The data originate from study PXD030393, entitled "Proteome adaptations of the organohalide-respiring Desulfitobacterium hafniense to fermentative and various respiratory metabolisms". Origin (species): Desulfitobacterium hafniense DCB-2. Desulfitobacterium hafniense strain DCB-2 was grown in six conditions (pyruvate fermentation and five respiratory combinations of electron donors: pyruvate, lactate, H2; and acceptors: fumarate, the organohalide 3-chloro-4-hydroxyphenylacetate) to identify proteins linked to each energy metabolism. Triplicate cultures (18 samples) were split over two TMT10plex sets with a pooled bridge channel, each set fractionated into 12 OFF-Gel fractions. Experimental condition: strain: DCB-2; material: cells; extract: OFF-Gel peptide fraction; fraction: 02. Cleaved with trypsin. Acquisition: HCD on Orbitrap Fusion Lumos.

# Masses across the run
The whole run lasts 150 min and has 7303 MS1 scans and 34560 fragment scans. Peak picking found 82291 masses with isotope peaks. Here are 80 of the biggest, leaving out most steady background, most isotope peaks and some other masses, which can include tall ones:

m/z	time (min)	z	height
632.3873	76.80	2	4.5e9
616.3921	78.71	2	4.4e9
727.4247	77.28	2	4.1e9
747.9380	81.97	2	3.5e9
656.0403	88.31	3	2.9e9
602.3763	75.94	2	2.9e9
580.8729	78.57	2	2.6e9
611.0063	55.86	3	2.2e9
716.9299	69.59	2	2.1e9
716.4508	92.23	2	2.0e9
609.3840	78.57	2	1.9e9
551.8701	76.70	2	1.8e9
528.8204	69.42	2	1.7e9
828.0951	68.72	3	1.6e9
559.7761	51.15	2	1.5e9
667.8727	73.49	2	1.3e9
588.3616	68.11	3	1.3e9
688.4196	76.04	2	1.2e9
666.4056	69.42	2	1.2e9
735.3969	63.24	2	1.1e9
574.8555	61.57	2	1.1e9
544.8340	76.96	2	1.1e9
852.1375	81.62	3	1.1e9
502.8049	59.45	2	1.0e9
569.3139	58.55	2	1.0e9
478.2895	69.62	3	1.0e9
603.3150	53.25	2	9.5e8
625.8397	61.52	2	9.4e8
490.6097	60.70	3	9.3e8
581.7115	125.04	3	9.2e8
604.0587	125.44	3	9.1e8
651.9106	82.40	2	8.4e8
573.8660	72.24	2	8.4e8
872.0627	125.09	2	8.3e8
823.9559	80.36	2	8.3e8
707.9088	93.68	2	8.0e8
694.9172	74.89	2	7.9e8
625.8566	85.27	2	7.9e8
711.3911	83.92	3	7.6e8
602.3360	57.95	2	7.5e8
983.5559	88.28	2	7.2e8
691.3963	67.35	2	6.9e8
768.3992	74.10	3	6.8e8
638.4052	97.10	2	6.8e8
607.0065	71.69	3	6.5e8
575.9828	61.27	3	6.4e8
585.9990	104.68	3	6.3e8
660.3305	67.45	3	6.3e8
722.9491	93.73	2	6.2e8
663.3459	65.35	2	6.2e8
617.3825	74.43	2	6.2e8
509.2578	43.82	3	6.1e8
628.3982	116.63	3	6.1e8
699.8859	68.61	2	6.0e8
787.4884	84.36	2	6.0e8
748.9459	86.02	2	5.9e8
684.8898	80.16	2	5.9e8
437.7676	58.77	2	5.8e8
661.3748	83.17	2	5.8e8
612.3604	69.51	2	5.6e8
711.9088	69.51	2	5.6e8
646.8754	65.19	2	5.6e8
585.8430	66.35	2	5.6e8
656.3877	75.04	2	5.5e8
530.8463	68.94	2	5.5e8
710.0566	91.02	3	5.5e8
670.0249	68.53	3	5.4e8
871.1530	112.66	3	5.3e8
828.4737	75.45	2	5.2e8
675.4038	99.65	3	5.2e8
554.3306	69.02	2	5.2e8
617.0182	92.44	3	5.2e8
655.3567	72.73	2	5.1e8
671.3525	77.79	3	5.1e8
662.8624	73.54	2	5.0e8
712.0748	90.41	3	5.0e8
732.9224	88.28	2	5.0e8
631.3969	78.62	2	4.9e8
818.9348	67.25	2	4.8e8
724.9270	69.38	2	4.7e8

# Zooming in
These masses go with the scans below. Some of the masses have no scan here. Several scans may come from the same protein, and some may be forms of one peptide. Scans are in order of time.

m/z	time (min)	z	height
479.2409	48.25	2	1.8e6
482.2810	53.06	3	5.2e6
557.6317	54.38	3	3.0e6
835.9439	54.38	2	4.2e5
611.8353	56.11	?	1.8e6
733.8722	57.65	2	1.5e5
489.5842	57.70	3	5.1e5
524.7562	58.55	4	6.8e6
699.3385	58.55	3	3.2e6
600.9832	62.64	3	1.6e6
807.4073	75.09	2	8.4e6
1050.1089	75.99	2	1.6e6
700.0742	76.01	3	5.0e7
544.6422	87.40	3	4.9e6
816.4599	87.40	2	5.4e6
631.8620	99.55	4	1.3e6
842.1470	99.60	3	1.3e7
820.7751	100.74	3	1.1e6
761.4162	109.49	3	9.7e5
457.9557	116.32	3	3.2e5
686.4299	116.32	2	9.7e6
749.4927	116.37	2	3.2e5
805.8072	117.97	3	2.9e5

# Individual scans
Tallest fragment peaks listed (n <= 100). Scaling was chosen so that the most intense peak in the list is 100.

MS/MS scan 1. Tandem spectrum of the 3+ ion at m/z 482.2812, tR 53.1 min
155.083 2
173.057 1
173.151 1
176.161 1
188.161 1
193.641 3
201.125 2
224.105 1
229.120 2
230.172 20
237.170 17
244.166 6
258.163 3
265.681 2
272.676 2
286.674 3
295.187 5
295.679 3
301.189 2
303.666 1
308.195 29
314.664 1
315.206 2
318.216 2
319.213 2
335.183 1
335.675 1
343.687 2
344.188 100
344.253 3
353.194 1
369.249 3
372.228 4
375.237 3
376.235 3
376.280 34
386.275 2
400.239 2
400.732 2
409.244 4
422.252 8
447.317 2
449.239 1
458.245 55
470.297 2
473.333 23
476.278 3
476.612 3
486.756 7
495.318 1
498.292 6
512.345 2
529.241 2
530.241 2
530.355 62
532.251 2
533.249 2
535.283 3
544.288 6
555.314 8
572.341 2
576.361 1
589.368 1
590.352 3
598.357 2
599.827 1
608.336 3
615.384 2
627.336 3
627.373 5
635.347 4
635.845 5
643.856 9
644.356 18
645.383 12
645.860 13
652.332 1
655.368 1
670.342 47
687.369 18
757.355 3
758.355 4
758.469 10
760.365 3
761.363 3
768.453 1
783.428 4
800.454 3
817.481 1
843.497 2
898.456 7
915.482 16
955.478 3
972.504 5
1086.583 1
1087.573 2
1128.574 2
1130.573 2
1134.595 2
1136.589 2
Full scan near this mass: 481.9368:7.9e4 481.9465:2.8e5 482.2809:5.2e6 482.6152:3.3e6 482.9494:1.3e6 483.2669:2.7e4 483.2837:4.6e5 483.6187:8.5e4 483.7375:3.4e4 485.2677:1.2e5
Plausible peptides:
* [TMT6plex]-REGDIDGPK[TMT6plex]	99%
From: Iron-sulfur cluster binding protein (Dhaf_3260, B8G1M6)
Peak annotations: 376.280 is y1; 473.333 is y2; 237.170 is y2(2+); 530.355 is y3; 265.681 is y3(2+); 645.383 is y4; 758.469 is y5; 386.275 is b1; 193.641 is b1(2+); 258.163 is b2(2+); 572.341 is b3; 286.674 is b3(2+); 687.369 is b4; 344.188 is b4(2+); 800.454 is b5; 400.732 is b5(2+); 915.482 is b6; 458.245 is b6(2+); 972.504 is b7; 486.756 is b7(2+); 535.283 is b8(2+); 512.345 is y3-H2O; 627.373 is y4-H2O; 498.292 is b2-NH3; 555.314 is b3-NH3; 670.342 is b4-NH3; 335.183 is b4-H2O(2+); 335.675 is b4-NH3(2+); 783.428 is b5-NH3; 898.456 is b6-NH3; 449.239 is b6-H2O(2+); 955.478 is b7-NH3; 476.278 is p-H2O(3+); 155.083 is int(GP); 173.057 is int(GD); 201.125 is int(DI-CO); 229.120 is int(DI); 230.172 is whole tag; 476.612 is p-H2O(3+) M+1

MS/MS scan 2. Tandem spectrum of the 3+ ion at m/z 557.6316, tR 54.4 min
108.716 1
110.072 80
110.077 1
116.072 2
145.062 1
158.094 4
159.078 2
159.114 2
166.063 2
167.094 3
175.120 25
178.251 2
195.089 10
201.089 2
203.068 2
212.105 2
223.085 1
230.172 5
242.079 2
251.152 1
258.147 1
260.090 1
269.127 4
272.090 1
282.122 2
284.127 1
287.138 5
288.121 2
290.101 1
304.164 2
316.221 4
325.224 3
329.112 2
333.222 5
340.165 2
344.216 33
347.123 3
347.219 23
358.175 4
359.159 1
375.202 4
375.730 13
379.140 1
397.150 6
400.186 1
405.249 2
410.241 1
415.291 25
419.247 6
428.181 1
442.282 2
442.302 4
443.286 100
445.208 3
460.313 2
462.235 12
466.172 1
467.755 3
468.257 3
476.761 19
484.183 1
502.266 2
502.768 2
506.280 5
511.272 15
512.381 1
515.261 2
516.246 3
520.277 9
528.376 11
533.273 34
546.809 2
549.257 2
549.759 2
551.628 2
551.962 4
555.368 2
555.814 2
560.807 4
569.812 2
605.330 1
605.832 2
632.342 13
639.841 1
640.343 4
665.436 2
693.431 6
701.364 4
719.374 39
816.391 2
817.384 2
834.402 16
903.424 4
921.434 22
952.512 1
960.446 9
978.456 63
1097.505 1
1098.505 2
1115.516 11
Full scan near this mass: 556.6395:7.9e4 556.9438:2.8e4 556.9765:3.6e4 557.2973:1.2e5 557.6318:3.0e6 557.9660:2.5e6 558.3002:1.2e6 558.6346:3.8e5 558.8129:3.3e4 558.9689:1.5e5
Plausible peptides:
* [TMT6plex]-NVIHGSDSVASAER	99%
From: Nucleoside diphosphate kinase (ndk, B8FZD1)
Peak annotations: 175.120 is y1; 304.164 is y2; 375.202 is y3; 462.235 is y4; 533.273 is y5; 632.342 is y6; 719.374 is y7; 834.402 is y8; 921.434 is y9; 978.456 is y10; 1115.516 is y11; 344.216 is b1; 443.286 is b2; 693.431 is b4; 347.219 is b4(2+); 375.730 is b5(2+); 419.247 is b6(2+); 952.512 is b7; 476.761 is b7(2+); 520.277 is b8(2+); 569.812 is b9(2+); 605.330 is b10(2+); 158.094 is y1-NH3; 287.138 is y2-NH3; 358.175 is y3-NH3; 445.208 is y4-NH3; 515.261 is y5-H2O; 516.246 is y5-NH3; 701.364 is y7-H2O; 816.391 is y8-H2O; 817.384 is y8-NH3; 903.424 is y9-H2O; 960.446 is y10-H2O; 1097.505 is y11-H2O; 549.257 is y11-H2O(2+); 410.241 is b6-H2O(2+); 467.755 is b7-H2O(2+); 511.272 is b8-H2O(2+); 560.807 is b9-H2O(2+); 639.841 is b11-H2O(2+); 316.221 is a1; 415.291 is a2; 528.376 is a3; 665.436 is a4; 551.628 is p-H2O(3+); 145.062 is int(GS); 159.078 is int(AS); 167.094 is int(HG-CO); 195.089 is int(HG); 201.089 is int(AE); 203.068 is int(SD); 242.079 is int(GSD-H2O); 251.152 is int(IH); 258.147 is int(SVA); 260.090 is int(GSD); 272.090 is int(SDS-H2O); 282.122 is int(HGS); 288.121 is int(SAE); 290.101 is int(SDS); 347.123 is int(GSDS); 359.159 is int(ASAE); 397.150 is int(HGSD); 110.072 is imm(H); 230.172 is whole tag; 549.759 is y11-H2O(2+) M+1

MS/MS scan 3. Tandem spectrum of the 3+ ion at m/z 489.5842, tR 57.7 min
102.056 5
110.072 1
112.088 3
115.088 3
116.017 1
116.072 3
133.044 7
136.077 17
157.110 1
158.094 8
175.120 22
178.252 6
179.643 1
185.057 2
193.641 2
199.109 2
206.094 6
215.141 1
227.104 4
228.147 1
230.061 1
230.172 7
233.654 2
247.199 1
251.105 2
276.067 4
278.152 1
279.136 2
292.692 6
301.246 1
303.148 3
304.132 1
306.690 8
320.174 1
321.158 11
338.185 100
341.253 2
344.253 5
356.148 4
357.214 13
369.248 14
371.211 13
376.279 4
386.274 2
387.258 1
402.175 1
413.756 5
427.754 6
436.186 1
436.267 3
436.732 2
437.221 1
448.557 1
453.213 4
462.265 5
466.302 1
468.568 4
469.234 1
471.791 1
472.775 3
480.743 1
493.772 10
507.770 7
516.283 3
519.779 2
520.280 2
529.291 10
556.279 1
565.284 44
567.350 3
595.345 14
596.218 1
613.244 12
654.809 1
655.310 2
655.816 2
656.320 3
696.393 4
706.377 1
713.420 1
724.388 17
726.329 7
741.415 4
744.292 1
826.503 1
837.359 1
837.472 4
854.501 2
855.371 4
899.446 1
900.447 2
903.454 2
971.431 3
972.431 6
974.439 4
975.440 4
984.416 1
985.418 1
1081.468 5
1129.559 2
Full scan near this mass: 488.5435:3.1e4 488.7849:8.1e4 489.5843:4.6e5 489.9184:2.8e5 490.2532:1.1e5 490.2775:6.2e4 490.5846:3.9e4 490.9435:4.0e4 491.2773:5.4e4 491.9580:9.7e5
Plausible peptides:
* [TMT6plex]-RPEELC[Carbamidomethyl]DYR	99%
From: Nucleoside diphosphate kinase (ndk, B8FZD1)
Peak annotations: 175.120 is y1; 338.185 is y2; 453.213 is y3; 613.244 is y4; 726.329 is y5; 855.371 is y6; 984.416 is y7; 1081.468 is y8; 386.274 is b1; 193.641 is b1(2+); 306.690 is b3(2+); 741.415 is b4; 371.211 is b4(2+); 854.501 is b5; 427.754 is b5(2+); 507.770 is b6(2+); 1129.559 is b7; 565.284 is b7(2+); 157.110 is y1-H2O; 158.094 is y1-NH3; 320.174 is y2-H2O; 321.158 is y2-NH3; 436.186 is y3-NH3; 596.218 is y4-NH3; 837.359 is y6-H2O; 466.302 is b2-NH3; 233.654 is b2-NH3(2+); 595.345 is b3-NH3; 724.388 is b4-NH3; 837.472 is b5-NH3; 556.279 is b7-H2O(2+); 713.420 is a4; 826.503 is a5; 199.109 is int(PE-CO); 227.104 is int(PE); 276.067 is int(C[Carbamidomethyl]D); 356.148 is int(PEE); 469.234 is int(PEEL); 744.292 is int(PEELC[Carbamidomethyl]D); 102.056 is imm(E); 112.088 is imm(R-NH3); 133.044 is imm(C(cam)); 136.077 is imm(Y); 230.172 is whole tag; 985.418 is y7 M+1

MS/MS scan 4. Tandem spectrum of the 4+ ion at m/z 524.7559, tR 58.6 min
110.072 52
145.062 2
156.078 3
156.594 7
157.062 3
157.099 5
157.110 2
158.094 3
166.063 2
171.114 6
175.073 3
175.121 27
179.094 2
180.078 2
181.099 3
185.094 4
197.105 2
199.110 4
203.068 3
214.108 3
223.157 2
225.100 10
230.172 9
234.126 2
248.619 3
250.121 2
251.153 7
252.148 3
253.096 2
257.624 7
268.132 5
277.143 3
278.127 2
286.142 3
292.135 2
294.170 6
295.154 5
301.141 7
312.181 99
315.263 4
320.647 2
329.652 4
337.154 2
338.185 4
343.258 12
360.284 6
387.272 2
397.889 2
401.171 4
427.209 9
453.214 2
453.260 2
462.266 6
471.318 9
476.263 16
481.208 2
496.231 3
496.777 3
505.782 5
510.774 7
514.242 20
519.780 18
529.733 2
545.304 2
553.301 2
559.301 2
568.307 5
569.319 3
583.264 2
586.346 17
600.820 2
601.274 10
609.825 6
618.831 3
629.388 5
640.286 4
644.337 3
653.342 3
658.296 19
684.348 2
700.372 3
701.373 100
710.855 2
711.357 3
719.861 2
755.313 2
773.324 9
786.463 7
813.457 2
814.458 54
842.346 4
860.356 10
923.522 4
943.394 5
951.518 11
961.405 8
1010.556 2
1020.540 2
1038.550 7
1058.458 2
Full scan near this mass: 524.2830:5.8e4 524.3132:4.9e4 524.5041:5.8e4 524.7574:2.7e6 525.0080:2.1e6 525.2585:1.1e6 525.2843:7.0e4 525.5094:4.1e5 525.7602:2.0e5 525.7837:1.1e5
Plausible peptides:
* [TMT6plex]-LQDDLHSPTSDGSSDHR	99%
From: GntR domain protein (Dhaf_3404, B8FPJ0)
Peak annotations: 175.121 is y1; 312.181 is y2; 156.594 is y2(2+); 427.209 is y3; 214.108 is y3(2+); 514.242 is y4; 257.624 is y4(2+); 601.274 is y5; 301.141 is y5(2+); 658.296 is y6; 329.652 is y6(2+); 773.324 is y7; 860.356 is y8; 961.405 is y9; 481.208 is y9(2+); 1058.458 is y10; 529.733 is y10(2+); 343.258 is b1; 471.318 is b2; 586.346 is b3; 701.373 is b4; 814.458 is b5; 951.518 is b6; 476.263 is b6(2+); 1038.550 is b7; 519.780 is b7(2+); 568.307 is b8(2+); 618.831 is b9(2+); 719.861 is b11(2+); 157.110 is y1-H2O; 158.094 is y1-NH3; 294.170 is y2-H2O; 295.154 is y2-NH3; 496.231 is y4-H2O; 248.619 is y4-H2O(2+); 583.264 is y5-H2O; 292.135 is y5-H2O(2+); 640.286 is y6-H2O; 320.647 is y6-H2O(2+); 755.313 is y7-H2O; 842.346 is y8-H2O; 943.394 is y9-H2O; 569.319 is b3-NH3; 684.348 is b4-NH3; 1020.540 is b7-H2O; 510.774 is b7-H2O(2+); 559.301 is b8-H2O(2+); 609.825 is b9-H2O(2+); 653.342 is b10-H2O(2+); 710.855 is b11-H2O(2+); 315.263 is a1; 786.463 is a5; 923.522 is a6; 1010.556 is a7; 145.062 is int(GS); 157.062 is int(SS-H2O); 157.099 is int(SP-CO); 171.114 is int(PT-CO); 175.073 is int(SS); 181.099 is int(PT-H2O); 185.094 is int(SP); 197.105 is int(HS-CO); 199.110 is int(PT); 203.068 is int(SD); 223.157 is int(LH-CO); 225.100 is int(HS); 251.153 is int(LH); 253.096 is int(DH); 268.132 is int(SPT-H2O); 286.142 is int(SPT); 338.185 is int(LHS); 401.171 is int(PTSD); 453.214 is int(DLHS); 110.072 is imm(H); 230.172 is whole tag; 711.357 is b11-H2O(2+) M+1

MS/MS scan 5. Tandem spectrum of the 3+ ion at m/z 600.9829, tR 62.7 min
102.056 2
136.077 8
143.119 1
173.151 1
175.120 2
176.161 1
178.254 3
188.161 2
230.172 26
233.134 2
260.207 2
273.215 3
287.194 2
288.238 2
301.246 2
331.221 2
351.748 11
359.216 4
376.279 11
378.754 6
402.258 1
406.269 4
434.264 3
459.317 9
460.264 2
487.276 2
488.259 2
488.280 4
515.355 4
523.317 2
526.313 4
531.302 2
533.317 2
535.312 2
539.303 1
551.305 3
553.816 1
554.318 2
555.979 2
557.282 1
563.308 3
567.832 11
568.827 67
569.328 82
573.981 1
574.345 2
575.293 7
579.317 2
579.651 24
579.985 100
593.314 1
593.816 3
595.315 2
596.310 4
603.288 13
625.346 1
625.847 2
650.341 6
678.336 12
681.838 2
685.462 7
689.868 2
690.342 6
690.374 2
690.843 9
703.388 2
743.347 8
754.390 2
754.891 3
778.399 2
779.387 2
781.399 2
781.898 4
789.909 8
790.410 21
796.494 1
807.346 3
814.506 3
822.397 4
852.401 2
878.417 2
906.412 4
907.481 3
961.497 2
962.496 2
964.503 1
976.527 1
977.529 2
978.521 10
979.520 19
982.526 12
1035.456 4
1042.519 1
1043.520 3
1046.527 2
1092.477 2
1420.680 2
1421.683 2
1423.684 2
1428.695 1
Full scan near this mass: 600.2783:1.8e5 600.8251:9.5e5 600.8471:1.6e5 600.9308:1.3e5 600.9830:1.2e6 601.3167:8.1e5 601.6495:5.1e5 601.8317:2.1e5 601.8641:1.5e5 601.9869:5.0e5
Plausible peptides:
* [TMT6plex]-EEDM[Oxidation]GYEGLRK[TMT6plex]	75%
From: Phosphatidylglycerol lysyltransferase C-terminal domain-containing protein (Dhaf_2382, B8FTH7), if the peptide is right
Peak annotations: 376.279 is y1; 351.748 is y4(2+); 526.313 is y7(2+); 359.216 is b1; 488.259 is b2; 603.288 is b3; 807.346 is b5; 515.355 is y2-NH3; 685.462 is y4-NH3; 814.506 is y5-NH3; 743.347 is b5-CH4SO; 906.412 is b6-CH4SO; 1035.456 is b7-CH4SO; 1092.477 is b8-CH4SO; 331.221 is a1; 460.264 is a2; 575.293 is a3; 579.651 is p-CH4SO(3+); 102.056 is imm(E); 136.077 is imm(Y); 230.172 is whole tag

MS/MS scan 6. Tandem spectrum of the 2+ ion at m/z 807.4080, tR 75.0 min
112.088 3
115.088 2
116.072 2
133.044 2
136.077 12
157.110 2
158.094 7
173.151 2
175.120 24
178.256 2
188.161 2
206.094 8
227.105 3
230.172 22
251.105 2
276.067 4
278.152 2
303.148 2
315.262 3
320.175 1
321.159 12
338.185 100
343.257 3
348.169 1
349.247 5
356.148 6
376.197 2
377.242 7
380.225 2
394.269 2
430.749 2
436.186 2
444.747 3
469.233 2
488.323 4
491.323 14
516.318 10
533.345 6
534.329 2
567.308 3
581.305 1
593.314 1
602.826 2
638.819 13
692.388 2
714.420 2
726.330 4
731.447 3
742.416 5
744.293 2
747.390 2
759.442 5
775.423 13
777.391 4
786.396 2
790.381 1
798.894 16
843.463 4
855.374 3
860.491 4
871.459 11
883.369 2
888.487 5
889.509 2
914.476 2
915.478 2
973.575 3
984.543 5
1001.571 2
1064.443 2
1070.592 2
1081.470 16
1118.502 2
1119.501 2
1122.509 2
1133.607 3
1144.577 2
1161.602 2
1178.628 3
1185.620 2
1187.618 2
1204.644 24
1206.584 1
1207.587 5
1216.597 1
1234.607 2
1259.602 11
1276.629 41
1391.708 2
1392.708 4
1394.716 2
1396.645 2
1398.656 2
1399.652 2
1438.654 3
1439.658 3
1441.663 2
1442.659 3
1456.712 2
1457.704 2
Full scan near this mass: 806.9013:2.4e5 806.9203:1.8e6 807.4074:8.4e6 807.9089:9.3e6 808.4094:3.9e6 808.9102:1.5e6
Against scan 3, the neutral mass is about 147.07 Da heavier. Recurring here: scan 3's y1, y2, y5, y6 and y8. Moved by the same mass, divided by the ion's charge: scan 3's b1 to 533.345 (b2 here), b4 to 888.487 (b5 here), b4(2+) to 444.747 (b5(2+) here), b5 to 1001.571 (b6 here), b6(2+) to 581.305 (b7(2+) here).
Plausible peptides:
* [TMT6plex]-FRPEELC[Carbamidomethyl]DYR	99%
From: Nucleoside diphosphate kinase (ndk, B8FZD1)
Peak annotations: 175.120 is y1; 338.185 is y2; 726.330 is y5; 855.374 is y6; 1081.470 is y8; 377.242 is b1; 533.345 is b2; 759.442 is b4; 888.487 is b5; 444.747 is b5(2+); 1001.571 is b6; 1161.602 is b7; 581.305 is b7(2+); 1276.629 is b8; 638.819 is b8(2+); 157.110 is y1-H2O; 158.094 is y1-NH3; 320.175 is y2-H2O; 321.159 is y2-NH3; 436.186 is y3-NH3; 1064.443 is y8-NH3; 516.318 is b2-NH3; 742.416 is b4-NH3; 871.459 is b5-NH3; 984.543 is b6-NH3; 1144.577 is b7-NH3; 1259.602 is b8-NH3; 349.247 is a1; 731.447 is a4; 860.491 is a5; 973.575 is a6; 1133.607 is a7; 798.894 is p-NH3(2+); 227.105 is int(PE); 276.067 is int(C[Carbamidomethyl]D); 356.148 is int(PEE); 469.233 is int(PEEL); 744.293 is int(PEELC[Carbamidomethyl]D); 112.088 is imm(R-NH3); 133.044 is imm(C(cam)); 136.077 is imm(Y); 230.172 is whole tag

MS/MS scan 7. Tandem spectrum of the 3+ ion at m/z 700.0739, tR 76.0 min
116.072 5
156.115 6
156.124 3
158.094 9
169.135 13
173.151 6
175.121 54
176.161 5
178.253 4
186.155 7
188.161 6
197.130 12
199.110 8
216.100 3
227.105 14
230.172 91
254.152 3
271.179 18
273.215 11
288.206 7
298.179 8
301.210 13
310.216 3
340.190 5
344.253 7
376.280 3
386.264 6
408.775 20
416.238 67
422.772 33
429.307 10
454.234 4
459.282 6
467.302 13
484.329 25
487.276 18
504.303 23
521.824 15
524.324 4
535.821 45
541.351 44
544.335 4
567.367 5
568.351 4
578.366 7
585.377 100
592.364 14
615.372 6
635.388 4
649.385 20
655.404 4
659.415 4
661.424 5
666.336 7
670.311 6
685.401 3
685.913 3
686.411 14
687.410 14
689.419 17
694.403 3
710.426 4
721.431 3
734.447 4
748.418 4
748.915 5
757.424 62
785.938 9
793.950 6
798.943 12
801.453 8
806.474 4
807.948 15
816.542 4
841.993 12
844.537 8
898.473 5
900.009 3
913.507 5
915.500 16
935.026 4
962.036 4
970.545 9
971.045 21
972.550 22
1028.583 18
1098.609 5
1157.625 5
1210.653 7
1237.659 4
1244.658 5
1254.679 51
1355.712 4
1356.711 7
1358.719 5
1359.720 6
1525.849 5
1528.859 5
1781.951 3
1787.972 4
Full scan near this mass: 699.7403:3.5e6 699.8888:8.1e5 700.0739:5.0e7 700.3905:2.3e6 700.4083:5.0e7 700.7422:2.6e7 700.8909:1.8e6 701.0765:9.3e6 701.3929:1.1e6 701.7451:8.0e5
Plausible peptides:
* [TMT6plex]-ADAK[TMT6plex]PEINTDTPVIR	99%
From: Cytochrome c family protein (Dhaf_0258, B8G0Q7)
Peak annotations: 175.121 is y1; 288.206 is y2; 484.329 is y4; 585.377 is y5; 801.453 is y7; 915.500 is y8; 1028.583 is y9; 1157.625 is y10; 1254.679 is y11; 806.474 is y12(2+); 841.993 is y13(2+); 301.210 is b1; 416.238 is b2; 487.276 is b3; 844.537 is b4; 422.772 is b4(2+); 535.821 is b6(2+); 592.364 is b7(2+); 649.385 is b8(2+); 757.424 is b10(2+); 807.948 is b11(2+); 158.094 is y1-NH3; 271.179 is y2-NH3; 467.302 is y4-NH3; 567.367 is y5-H2O; 568.351 is y5-NH3; 898.473 is y8-NH3; 1237.659 is y11-NH3; 748.418 is b10-H2O(2+); 748.915 is b10-NH3(2+); 798.943 is b11-H2O(2+); 273.215 is a1; 459.282 is a3; 816.542 is a4; 694.403 is p-NH3(3+); 169.135 is int(PV-CO); 197.130 is int(PV); 199.110 is int(TP); 216.100 is int(NT); 227.105 is int(PE); 298.179 is int(TPV); 310.216 is int(PVI); 340.190 is int(PEI); 429.307 is int(AK[TMT6plex]); 454.234 is int(PEIN); 544.335 is int(DAK[TMT6plex]); 655.404 is int(AK[TMT6plex]PE); 670.311 is int(PEINTD); 230.172 is whole tag

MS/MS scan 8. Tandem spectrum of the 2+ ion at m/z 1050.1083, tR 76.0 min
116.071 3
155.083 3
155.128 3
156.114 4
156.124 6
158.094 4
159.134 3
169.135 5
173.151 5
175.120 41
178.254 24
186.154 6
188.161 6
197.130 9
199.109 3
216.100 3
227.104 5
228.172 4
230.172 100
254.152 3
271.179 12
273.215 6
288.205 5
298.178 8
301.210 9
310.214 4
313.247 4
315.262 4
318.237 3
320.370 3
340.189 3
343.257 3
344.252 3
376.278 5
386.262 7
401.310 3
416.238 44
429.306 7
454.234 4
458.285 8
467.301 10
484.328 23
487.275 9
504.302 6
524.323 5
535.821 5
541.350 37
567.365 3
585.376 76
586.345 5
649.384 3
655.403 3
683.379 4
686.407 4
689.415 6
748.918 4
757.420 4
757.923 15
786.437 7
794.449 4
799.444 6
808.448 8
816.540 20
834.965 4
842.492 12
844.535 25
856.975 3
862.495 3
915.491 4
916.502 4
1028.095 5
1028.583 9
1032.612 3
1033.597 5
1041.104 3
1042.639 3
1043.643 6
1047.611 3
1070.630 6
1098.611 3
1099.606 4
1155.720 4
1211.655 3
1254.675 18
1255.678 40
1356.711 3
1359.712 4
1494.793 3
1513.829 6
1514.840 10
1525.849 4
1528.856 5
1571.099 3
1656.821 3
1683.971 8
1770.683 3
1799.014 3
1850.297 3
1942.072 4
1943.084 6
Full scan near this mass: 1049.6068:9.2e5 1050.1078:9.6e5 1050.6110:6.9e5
Plausible peptides:
* [TMT6plex]-ADAK[TMT6plex]PEINTDTPVIR via the M+1 peak	99%
From: Cytochrome c family protein (Dhaf_0258, B8G0Q7)
Peak annotations: 175.120 is y1; 288.205 is y2; 484.328 is y4; 585.376 is y5; 915.491 is y8; 1028.583 is y9; 1254.675 is y11; 301.210 is b1; 416.238 is b2; 487.275 is b3; 844.535 is b4; 1070.630 is b6; 649.384 is b8(2+); 1513.829 is b10; 757.420 is b10(2+); 158.094 is y1-NH3; 271.179 is y2-NH3; 467.301 is y4-NH3; 567.365 is y5-H2O; 683.379 is y6-NH3; 273.215 is a1; 816.540 is a4; 1042.639 is a6; 298.178 is int(TPV); 310.214 is int(PVI); 340.189 is int(PEI); 454.234 is int(PEIN); 655.403 is int(AK[TMT6plex]PE); 230.172 is whole tag; 757.923 is b10(2+) M+1; 916.502 is y8 M+1; 1043.643 is a6 M+1; 1255.678 is y11 M+1; 1514.840 is b10 M+1

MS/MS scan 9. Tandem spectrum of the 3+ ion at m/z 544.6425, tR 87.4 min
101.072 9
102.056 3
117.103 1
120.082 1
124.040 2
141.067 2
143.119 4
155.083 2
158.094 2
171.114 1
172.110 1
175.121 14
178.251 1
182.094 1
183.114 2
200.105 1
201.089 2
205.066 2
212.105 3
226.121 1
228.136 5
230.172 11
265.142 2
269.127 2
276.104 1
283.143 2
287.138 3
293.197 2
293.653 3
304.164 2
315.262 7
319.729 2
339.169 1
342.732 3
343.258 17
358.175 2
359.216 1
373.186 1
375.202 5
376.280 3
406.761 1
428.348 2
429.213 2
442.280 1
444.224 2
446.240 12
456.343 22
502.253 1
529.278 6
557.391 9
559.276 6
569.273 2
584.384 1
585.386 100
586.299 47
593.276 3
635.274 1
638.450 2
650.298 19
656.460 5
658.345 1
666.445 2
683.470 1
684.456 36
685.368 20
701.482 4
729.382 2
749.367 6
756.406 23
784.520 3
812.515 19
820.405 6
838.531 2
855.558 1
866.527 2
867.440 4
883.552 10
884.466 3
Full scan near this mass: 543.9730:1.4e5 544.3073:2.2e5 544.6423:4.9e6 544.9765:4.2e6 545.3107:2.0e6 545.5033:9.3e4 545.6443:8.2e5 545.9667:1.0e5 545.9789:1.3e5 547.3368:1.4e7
Plausible peptides:
* [TMT6plex]-ILEVQAVGM[Oxidation]AAER	99%
From: GntR domain protein (Dhaf_3404, B8FPJ0)
Peak annotations: 175.121 is y1; 304.164 is y2; 375.202 is y3; 446.240 is y4; 593.276 is y5; 650.298 is y6; 749.367 is y7; 820.405 is y8; 343.258 is b1; 456.343 is b2; 585.386 is b3; 684.456 is b4; 812.515 is b5; 883.552 is b6; 158.094 is y1-NH3; 287.138 is y2-NH3; 358.175 is y3-NH3; 429.213 is y4-NH3; 529.278 is y5-CH4SO; 586.299 is y6-CH4SO; 685.368 is y7-CH4SO; 756.406 is y8-CH4SO; 884.466 is y9-CH4SO; 666.445 is b4-H2O; 866.527 is b6-NH3; 315.262 is a1; 428.348 is a2; 557.391 is a3; 656.460 is a4; 784.520 is a5; 855.558 is a6; 143.119 is int(AV-CO); 171.114 is int(AV); 172.110 is int(QA-CO); 200.105 is int(QA); 201.089 is int(AE); 205.066 is int(GM[Oxidation]); 228.136 is int(VQ); 276.104 is int(GM[Oxidation]A); 101.072 is imm(Q); 102.056 is imm(E); 230.172 is whole tag

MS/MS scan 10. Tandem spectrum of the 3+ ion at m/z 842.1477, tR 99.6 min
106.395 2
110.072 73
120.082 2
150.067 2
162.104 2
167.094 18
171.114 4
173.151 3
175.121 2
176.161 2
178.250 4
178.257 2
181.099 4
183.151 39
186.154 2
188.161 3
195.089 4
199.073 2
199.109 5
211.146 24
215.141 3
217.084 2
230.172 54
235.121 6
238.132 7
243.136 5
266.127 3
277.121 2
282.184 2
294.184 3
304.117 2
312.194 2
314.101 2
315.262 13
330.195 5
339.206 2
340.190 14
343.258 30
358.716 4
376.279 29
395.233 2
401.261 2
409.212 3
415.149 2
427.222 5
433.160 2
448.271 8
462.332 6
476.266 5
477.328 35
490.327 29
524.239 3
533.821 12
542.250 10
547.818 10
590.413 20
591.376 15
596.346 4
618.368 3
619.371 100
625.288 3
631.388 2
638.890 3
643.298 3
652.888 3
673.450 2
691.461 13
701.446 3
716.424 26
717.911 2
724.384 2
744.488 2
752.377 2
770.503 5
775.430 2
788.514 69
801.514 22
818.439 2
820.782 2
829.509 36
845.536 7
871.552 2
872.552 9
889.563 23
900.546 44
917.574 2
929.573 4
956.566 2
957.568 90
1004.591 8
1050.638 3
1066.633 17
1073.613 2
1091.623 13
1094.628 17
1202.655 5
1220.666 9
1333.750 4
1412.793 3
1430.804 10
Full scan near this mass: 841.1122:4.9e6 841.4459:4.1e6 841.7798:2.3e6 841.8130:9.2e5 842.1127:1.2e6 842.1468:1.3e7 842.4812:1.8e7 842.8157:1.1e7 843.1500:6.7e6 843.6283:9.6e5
Plausible peptides:
* [TMT6plex]-LFEPIAGHPLESDTPTLTK[TMT6plex]	99%
From: Iron-sulfur cluster binding protein (Dhaf_3260, B8G1M6)
Peak annotations: 376.279 is y1; 477.328 is y2; 590.413 is y3; 691.461 is y4; 788.514 is y5; 889.563 is y6; 1004.591 is y7; 1091.623 is y8; 1220.666 is y9; 1333.750 is y10; 1430.804 is y11; 343.258 is b1; 490.327 is b2; 619.371 is b3; 716.424 is b4; 829.509 is b5; 900.546 is b6; 957.568 is b7; 1094.628 is b8; 547.818 is b8(2+); 596.346 is b9(2+); 652.888 is b10(2+); 818.439 is b13(2+); 673.450 is y4-H2O; 770.503 is y5-H2O; 871.552 is y6-H2O; 1073.613 is y8-H2O; 1202.655 is y9-H2O; 1412.793 is y11-H2O; 775.430 is y12-H2O(2+); 315.262 is a1; 462.332 is a2; 591.376 is a3; 801.514 is a5; 872.552 is a6; 929.573 is a7; 1066.633 is a8; 167.094 is int(GH-CO); 171.114 is int(TP-CO); 181.099 is int(TP-H2O); 183.151 is int(PI-CO); 195.089 is int(GH); 199.073 is int(ES-H2O); 199.109 is int(TP); 211.146 is int(PI); 215.141 is int(TL); 217.084 is int(ES); 235.121 is int(HP); 243.136 is int(LE); 266.127 is int(AGH); 277.121 is int(FE); 282.184 is int(PIA); 294.184 is int(PTL-H2O); 304.117 is int(SDT); 312.194 is int(PTL); 339.206 is int(PIAG); 340.190 is int(EPI); 427.222 is int(PLES); 433.160 is int(ESDT); 476.266 is int(PIAGH); 542.250 is int(PLESD); 643.298 is int(PLESDT); 110.072 is imm(H); 120.082 is imm(F); 230.172 is whole tag

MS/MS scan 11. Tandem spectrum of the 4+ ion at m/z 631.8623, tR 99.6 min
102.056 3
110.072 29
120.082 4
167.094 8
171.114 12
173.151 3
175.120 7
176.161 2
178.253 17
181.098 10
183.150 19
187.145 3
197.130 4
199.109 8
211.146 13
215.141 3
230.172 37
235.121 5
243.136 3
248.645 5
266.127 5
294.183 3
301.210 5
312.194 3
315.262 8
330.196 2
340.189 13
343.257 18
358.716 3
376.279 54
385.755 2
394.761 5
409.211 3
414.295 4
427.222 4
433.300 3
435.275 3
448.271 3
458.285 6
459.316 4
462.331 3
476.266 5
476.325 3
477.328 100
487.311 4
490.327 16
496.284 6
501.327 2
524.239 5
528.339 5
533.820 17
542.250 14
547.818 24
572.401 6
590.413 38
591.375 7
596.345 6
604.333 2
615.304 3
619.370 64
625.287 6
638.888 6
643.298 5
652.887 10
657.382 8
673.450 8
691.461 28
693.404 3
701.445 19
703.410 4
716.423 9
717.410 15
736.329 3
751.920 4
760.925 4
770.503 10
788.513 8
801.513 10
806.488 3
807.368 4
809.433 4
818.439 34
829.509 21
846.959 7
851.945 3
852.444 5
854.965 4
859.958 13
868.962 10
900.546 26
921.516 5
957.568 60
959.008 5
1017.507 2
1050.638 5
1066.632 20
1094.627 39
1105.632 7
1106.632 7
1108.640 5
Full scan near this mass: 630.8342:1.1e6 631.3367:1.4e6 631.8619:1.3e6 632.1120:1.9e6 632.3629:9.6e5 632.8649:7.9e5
The same neutral mass as scan 10, in a different charge state and at about the same time. The peaks in common include that scan's b9(2+), b10(2+), b13(2+), y1, y2, y3, y4 and y5.
Plausible peptides:
* [TMT6plex]-LFEPIAGHPLESDTPTLTK[TMT6plex]	99%
From: Iron-sulfur cluster binding protein (Dhaf_3260, B8G1M6)
Peak annotations: 376.279 is y1; 477.328 is y2; 590.413 is y3; 691.461 is y4; 788.513 is y5; 394.761 is y5(2+); 343.257 is b1; 490.327 is b2; 619.370 is b3; 716.423 is b4; 829.509 is b5; 900.546 is b6; 957.568 is b7; 1094.627 is b8; 547.818 is b8(2+); 596.345 is b9(2+); 652.887 is b10(2+); 717.410 is b11(2+); 760.925 is b12(2+); 818.439 is b13(2+); 868.962 is b14(2+); 459.316 is y2-H2O; 572.401 is y3-H2O; 673.450 is y4-H2O; 770.503 is y5-H2O; 385.755 is y5-H2O(2+); 751.920 is b12-H2O(2+); 809.433 is b13-H2O(2+); 859.958 is b14-H2O(2+); 959.008 is b16-H2O(2+); 315.262 is a1; 462.331 is a2; 591.375 is a3; 801.513 is a5; 1066.632 is a8; 171.114 is int(TP-CO); 181.098 is int(TP-H2O); 183.150 is int(PI-CO); 187.145 is int(TL-CO); 197.130 is int(TL-H2O); 199.109 is int(TP); 211.146 is int(PI); 215.141 is int(TL); 235.121 is int(HP); 243.136 is int(LE); 266.127 is int(AGH); 294.183 is int(PTL-H2O); 312.194 is int(PTL); 340.189 is int(EPI); 427.222 is int(PLES); 476.266 is int(PIAGH); 542.250 is int(PLESD); 643.298 is int(PLESDT); 102.056 is imm(E); 110.072 is imm(H); 120.082 is imm(F); 230.172 is whole tag

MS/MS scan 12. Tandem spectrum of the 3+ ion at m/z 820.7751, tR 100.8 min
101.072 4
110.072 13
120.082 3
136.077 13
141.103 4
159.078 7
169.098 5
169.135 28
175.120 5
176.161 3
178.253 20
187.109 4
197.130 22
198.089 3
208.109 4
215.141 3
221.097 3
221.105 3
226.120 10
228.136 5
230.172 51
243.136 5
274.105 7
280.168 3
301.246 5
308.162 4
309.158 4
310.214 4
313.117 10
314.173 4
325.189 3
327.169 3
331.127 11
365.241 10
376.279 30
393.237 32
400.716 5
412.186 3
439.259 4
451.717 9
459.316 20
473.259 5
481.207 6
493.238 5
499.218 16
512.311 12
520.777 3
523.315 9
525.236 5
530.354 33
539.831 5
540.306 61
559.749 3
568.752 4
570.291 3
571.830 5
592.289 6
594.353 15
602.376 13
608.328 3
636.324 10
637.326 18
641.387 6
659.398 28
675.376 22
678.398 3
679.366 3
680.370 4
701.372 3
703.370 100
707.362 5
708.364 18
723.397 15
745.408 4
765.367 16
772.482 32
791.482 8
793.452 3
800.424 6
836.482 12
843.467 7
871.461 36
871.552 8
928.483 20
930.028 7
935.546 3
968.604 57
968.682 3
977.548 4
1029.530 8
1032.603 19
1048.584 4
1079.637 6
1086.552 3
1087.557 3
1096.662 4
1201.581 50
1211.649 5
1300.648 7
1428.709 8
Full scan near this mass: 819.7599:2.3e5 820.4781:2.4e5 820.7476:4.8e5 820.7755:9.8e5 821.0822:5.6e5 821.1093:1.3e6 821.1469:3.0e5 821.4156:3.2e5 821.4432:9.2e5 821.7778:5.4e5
Plausible peptides:
* [TMT6plex]-YFYPAGTGDVQPVLEAM[Oxidation]K[TMT6plex]	99%
From: Phosphatidylglycerol lysyltransferase C-terminal domain-containing protein (Dhaf_2382, B8FTH7)
Peak annotations: 376.279 is y1; 523.315 is y2; 594.353 is y3; 723.397 is y4; 836.482 is y5; 935.546 is y6; 1032.603 is y7; 393.237 is b1; 540.306 is b2; 703.370 is b3; 800.424 is b4; 871.461 is b5; 928.483 is b6; 1029.530 is b7; 1086.552 is b8; 1201.581 is b9; 1300.648 is b10; 1428.709 is b11; 459.316 is y2-CH4SO; 530.354 is y3-CH4SO; 659.398 is y4-CH4SO; 772.482 is y5-CH4SO; 871.552 is y6-CH4SO; 968.604 is y7-CH4SO; 1096.662 is y8-CH4SO; 571.830 is y8-H2O(2+); 679.366 is y10-NH3(2+); 365.241 is a1; 512.311 is a2; 675.376 is a3; 843.467 is a5; 141.103 is int(PA-CO); 159.078 is int(GT); 169.098 is int(PA); 169.135 is int(PV-CO); 197.130 is int(PV); 215.141 is int(LE-CO); 226.120 is int(QP); 228.136 is int(VQ); 243.136 is int(LE); 274.105 is int(TGD); 310.214 is int(PVL); 314.173 is int(LEA); 325.189 is int(VQP); 327.169 is int(PAGT); 331.127 is int(GTGD); 439.259 is int(PVLE); 499.218 is int(PAGTGD); 101.072 is imm(Q); 120.082 is imm(F); 136.077 is imm(Y); 230.172 is whole tag; 1087.557 is b8 M+1

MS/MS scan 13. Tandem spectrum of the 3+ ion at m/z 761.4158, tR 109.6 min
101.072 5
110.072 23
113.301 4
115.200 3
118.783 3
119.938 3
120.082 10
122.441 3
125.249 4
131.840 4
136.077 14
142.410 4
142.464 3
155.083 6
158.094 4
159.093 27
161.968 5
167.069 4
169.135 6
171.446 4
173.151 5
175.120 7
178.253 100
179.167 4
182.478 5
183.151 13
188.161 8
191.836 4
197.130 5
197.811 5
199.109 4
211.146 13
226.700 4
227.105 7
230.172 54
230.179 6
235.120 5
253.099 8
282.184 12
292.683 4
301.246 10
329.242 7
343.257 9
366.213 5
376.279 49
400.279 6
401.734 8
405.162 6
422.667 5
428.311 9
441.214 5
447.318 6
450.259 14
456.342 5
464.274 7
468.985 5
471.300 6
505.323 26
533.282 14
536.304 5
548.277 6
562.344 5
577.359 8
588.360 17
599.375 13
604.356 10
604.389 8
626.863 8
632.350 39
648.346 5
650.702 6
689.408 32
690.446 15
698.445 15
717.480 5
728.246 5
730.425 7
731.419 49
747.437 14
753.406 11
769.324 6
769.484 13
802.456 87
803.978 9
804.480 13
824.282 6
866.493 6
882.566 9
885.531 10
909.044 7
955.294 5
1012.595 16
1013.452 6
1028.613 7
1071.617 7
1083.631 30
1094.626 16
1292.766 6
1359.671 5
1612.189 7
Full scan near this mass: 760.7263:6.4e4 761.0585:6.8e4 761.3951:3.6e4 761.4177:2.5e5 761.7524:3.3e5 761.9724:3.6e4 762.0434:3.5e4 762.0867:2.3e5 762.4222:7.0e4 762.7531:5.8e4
Plausible peptides:
* [TMT6plex]-SESVVAPLAWM[Oxidation]LTM[Oxidation]EK[TMT6plex]	99%
From: GntR domain protein (Dhaf_3404, B8FPJ0)
Peak annotations: 376.279 is y1; 505.323 is y2; 753.406 is y4; 866.493 is y5; 533.282 is b3; 632.350 is b4; 731.419 is b5; 802.456 is b6; 1012.595 is b8; 1083.631 is b9; 588.360 is y3-CH4SO; 689.408 is y4-CH4SO; 604.356 is a4; 282.184 is int(APL); 405.162 is int(AWM[Oxidation]); 159.093 is imm(W); 230.172 is whole tag

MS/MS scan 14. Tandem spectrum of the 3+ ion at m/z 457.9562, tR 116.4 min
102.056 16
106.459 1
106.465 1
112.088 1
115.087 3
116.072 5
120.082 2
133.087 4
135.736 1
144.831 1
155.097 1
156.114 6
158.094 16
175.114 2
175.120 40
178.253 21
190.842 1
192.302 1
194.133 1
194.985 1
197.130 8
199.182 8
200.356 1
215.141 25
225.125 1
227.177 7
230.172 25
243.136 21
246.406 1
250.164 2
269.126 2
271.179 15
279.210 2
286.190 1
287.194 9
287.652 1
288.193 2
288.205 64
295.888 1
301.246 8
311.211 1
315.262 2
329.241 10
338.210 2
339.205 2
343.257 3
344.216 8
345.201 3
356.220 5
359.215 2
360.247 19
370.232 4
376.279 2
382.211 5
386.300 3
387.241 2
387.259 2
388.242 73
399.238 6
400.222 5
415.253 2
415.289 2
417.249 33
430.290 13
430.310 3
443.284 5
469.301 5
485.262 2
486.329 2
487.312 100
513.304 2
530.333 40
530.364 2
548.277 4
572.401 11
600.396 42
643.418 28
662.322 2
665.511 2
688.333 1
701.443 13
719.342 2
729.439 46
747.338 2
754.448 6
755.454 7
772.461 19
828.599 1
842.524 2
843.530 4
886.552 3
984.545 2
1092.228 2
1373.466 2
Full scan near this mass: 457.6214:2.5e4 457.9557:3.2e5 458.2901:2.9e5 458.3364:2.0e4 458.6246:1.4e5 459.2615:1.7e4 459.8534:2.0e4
Plausible peptides:
* [TMT6plex]-GTVLELLEIR	99%
From: GntR domain protein (Dhaf_3404, B8FPJ0)
Peak annotations: 175.120 is y1; 288.205 is y2; 417.249 is y3; 530.333 is y4; 643.418 is y5; 772.461 is y6; 287.194 is b1; 388.242 is b2; 487.312 is b3; 600.396 is b4; 729.439 is b5; 842.524 is b6; 158.094 is y1-NH3; 271.179 is y2-NH3; 399.238 is y3-H2O; 400.222 is y3-NH3; 513.304 is y4-NH3; 754.448 is y6-H2O; 370.232 is b2-H2O; 469.301 is b3-H2O; 360.247 is a2; 572.401 is a4; 701.443 is a5; 199.182 is int(LL-CO); 215.141 is int(LE-CO); 225.125 is int(LE-H2O); 227.177 is int(LL); 243.136 is int(LE); 338.210 is int(LEL-H2O); 356.220 is int(LEL); 485.262 is int(ELLE); 102.056 is imm(E); 112.088 is imm(R-NH3); 230.172 is whole tag

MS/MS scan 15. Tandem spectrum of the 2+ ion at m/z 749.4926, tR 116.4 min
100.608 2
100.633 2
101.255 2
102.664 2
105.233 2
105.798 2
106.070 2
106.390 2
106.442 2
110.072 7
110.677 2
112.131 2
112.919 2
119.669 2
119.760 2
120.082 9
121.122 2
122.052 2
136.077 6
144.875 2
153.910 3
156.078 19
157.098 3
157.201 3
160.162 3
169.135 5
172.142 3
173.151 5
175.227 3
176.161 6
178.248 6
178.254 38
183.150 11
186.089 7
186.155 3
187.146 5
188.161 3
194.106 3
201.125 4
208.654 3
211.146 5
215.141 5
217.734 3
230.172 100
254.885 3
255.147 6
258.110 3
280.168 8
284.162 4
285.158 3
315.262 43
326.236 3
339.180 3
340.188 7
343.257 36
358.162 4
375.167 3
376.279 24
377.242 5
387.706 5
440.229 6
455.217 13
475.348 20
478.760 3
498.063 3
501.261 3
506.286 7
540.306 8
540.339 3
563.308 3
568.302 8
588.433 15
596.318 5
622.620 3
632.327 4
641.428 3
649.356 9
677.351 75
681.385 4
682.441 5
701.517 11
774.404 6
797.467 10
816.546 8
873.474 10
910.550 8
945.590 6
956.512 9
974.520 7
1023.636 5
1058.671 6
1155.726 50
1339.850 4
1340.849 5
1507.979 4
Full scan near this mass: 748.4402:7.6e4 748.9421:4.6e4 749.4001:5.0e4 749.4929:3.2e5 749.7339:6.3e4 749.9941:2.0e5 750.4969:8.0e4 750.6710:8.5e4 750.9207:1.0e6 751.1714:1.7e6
Plausible peptides:
* [TMT6plex]-IPLQ[Deamidated]DLIVK[TMT6plex]	99%
From: Iron-sulfur cluster binding protein (Dhaf_3260, B8G1M6)
Peak annotations: 376.279 is y1; 475.348 is y2; 588.433 is y3; 701.517 is y4; 816.546 is y5; 945.590 is y6; 1058.671 is y7; 1155.726 is y8; 343.257 is b1; 682.441 is b4; 797.467 is b5; 910.550 is b6; 1023.636 is b7; 315.262 is a1; 340.188 is int(PLQ[Deamidated]); 358.162 is int(LQ[Deamidated]D); 455.217 is int(PLQ[Deamidated]D); 568.302 is int(PLQ[Deamidated]DL); 681.385 is int(PLQ[Deamidated]DLI); 230.172 is whole tag

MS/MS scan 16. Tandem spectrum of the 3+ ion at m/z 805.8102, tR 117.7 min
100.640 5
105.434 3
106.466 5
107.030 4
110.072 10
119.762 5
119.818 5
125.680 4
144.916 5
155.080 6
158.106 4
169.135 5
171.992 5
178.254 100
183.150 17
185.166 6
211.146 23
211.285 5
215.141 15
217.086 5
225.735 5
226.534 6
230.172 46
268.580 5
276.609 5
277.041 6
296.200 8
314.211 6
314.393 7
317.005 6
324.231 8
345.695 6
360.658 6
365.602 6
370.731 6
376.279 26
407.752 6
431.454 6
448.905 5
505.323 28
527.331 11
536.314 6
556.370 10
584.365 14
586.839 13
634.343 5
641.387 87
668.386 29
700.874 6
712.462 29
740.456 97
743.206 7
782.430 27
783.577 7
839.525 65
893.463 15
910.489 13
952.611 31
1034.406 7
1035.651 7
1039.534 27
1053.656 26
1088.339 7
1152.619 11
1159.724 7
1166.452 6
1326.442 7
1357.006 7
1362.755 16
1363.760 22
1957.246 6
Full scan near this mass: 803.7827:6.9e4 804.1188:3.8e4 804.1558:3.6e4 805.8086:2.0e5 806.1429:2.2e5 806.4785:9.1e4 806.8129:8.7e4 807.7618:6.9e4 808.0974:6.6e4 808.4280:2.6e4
Plausible peptides:
* [TMT6plex]-SGPIGVVITPLLEQNYEK[TMT6plex]	99%
From: Iron-sulfur cluster binding protein (Dhaf_3260, B8G1M6)
Peak annotations: 376.279 is y1; 505.323 is y2; 668.386 is y3; 782.430 is y4; 910.489 is y5; 1039.534 is y6; 1152.619 is y7; 1362.755 is y9; 584.365 is b4; 641.387 is b5; 740.456 is b6; 839.525 is b7; 952.611 is b8; 1053.656 is b9; 893.463 is y5-NH3; 1035.651 is b9-H2O; 556.370 is a4; 712.462 is a6; 183.150 is int(PI-CO); 211.146 is int(PI); 215.141 is int(IT); 296.200 is int(VIT-H2O); 314.211 is int(VIT); 324.231 is int(PLL); 230.172 is whole tag; 1363.760 is y9 M+1

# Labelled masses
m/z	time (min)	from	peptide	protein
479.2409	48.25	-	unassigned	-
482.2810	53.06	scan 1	[TMT6plex]-REGDIDGPK[TMT6plex]	Iron-sulfur cluster binding protein (B8G1M6)
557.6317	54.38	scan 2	[TMT6plex]-NVIHGSDSVASAER	ndk
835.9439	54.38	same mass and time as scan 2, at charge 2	[TMT6plex]-NVIHGSDSVASAER	ndk
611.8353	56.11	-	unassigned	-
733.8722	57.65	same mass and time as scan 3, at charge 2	[TMT6plex]-RPEELC[Carbamidomethyl]DYR	ndk
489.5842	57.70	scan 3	[TMT6plex]-RPEELC[Carbamidomethyl]DYR	ndk
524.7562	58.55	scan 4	[TMT6plex]-LQDDLHSPTSDGSSDHR	GntR domain protein (B8FPJ0)
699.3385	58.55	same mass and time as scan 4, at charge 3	[TMT6plex]-LQDDLHSPTSDGSSDHR	GntR domain protein (B8FPJ0)
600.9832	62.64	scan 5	[TMT6plex]-EEDM[Oxidation]GYEGLRK[TMT6plex] (uncertain)	Phosphatidylglycerol lysyltransferase C-terminal domain-containing protein (B8FTH7), if the peptide is right
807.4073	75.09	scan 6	[TMT6plex]-FRPEELC[Carbamidomethyl]DYR	ndk
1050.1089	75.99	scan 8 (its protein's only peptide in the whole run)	[TMT6plex]-ADAK[TMT6plex]PEINTDTPVIR via the M+1 peak	Cytochrome c family protein (B8G0Q7) (rests on one peptide)
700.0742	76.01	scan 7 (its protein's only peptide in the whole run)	[TMT6plex]-ADAK[TMT6plex]PEINTDTPVIR	Cytochrome c family protein (B8G0Q7) (rests on one peptide)
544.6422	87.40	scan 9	[TMT6plex]-ILEVQAVGM[Oxidation]AAER	GntR domain protein (B8FPJ0)
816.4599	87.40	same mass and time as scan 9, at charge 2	[TMT6plex]-ILEVQAVGM[Oxidation]AAER	GntR domain protein (B8FPJ0)
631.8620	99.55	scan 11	[TMT6plex]-LFEPIAGHPLESDTPTLTK[TMT6plex]	Iron-sulfur cluster binding protein (B8G1M6)
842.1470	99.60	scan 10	[TMT6plex]-LFEPIAGHPLESDTPTLTK[TMT6plex]	Iron-sulfur cluster binding protein (B8G1M6)
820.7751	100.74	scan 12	[TMT6plex]-YFYPAGTGDVQPVLEAM[Oxidation]K[TMT6plex]	Phosphatidylglycerol lysyltransferase C-terminal domain-containing protein (B8FTH7)
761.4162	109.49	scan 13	[TMT6plex]-SESVVAPLAWM[Oxidation]LTM[Oxidation]EK[TMT6plex]	GntR domain protein (B8FPJ0)
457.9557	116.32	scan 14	[TMT6plex]-GTVLELLEIR	GntR domain protein (B8FPJ0)
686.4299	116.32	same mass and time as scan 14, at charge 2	[TMT6plex]-GTVLELLEIR	GntR domain protein (B8FPJ0)
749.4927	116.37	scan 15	[TMT6plex]-IPLQ[Deamidated]DLIVK[TMT6plex]	Iron-sulfur cluster binding protein (B8G1M6)
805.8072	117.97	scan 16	[TMT6plex]-SGPIGVVITPLLEQNYEK[TMT6plex]	Iron-sulfur cluster binding protein (B8G1M6)

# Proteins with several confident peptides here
- Scans 1, 10, 11, 15 and 16: 4 peptides of Iron-sulfur cluster binding protein (Dhaf_3260, B8G1M6). These scans cover residues 167-185, 278-286, 338-355 and 377-385 of its 480 residues.
- Scans 2, 3 and 6: 3 peptides of Nucleoside diphosphate kinase (ndk, B8FZD1). These scans cover residues 112-125 and 131-140 of its 149 residues.
- Scans 4, 9, 13 and 14: 4 peptides of GntR domain protein (Dhaf_3404, B8FPJ0). These scans cover residues 79-104, 106-118 and 134-150 of its 245 residues.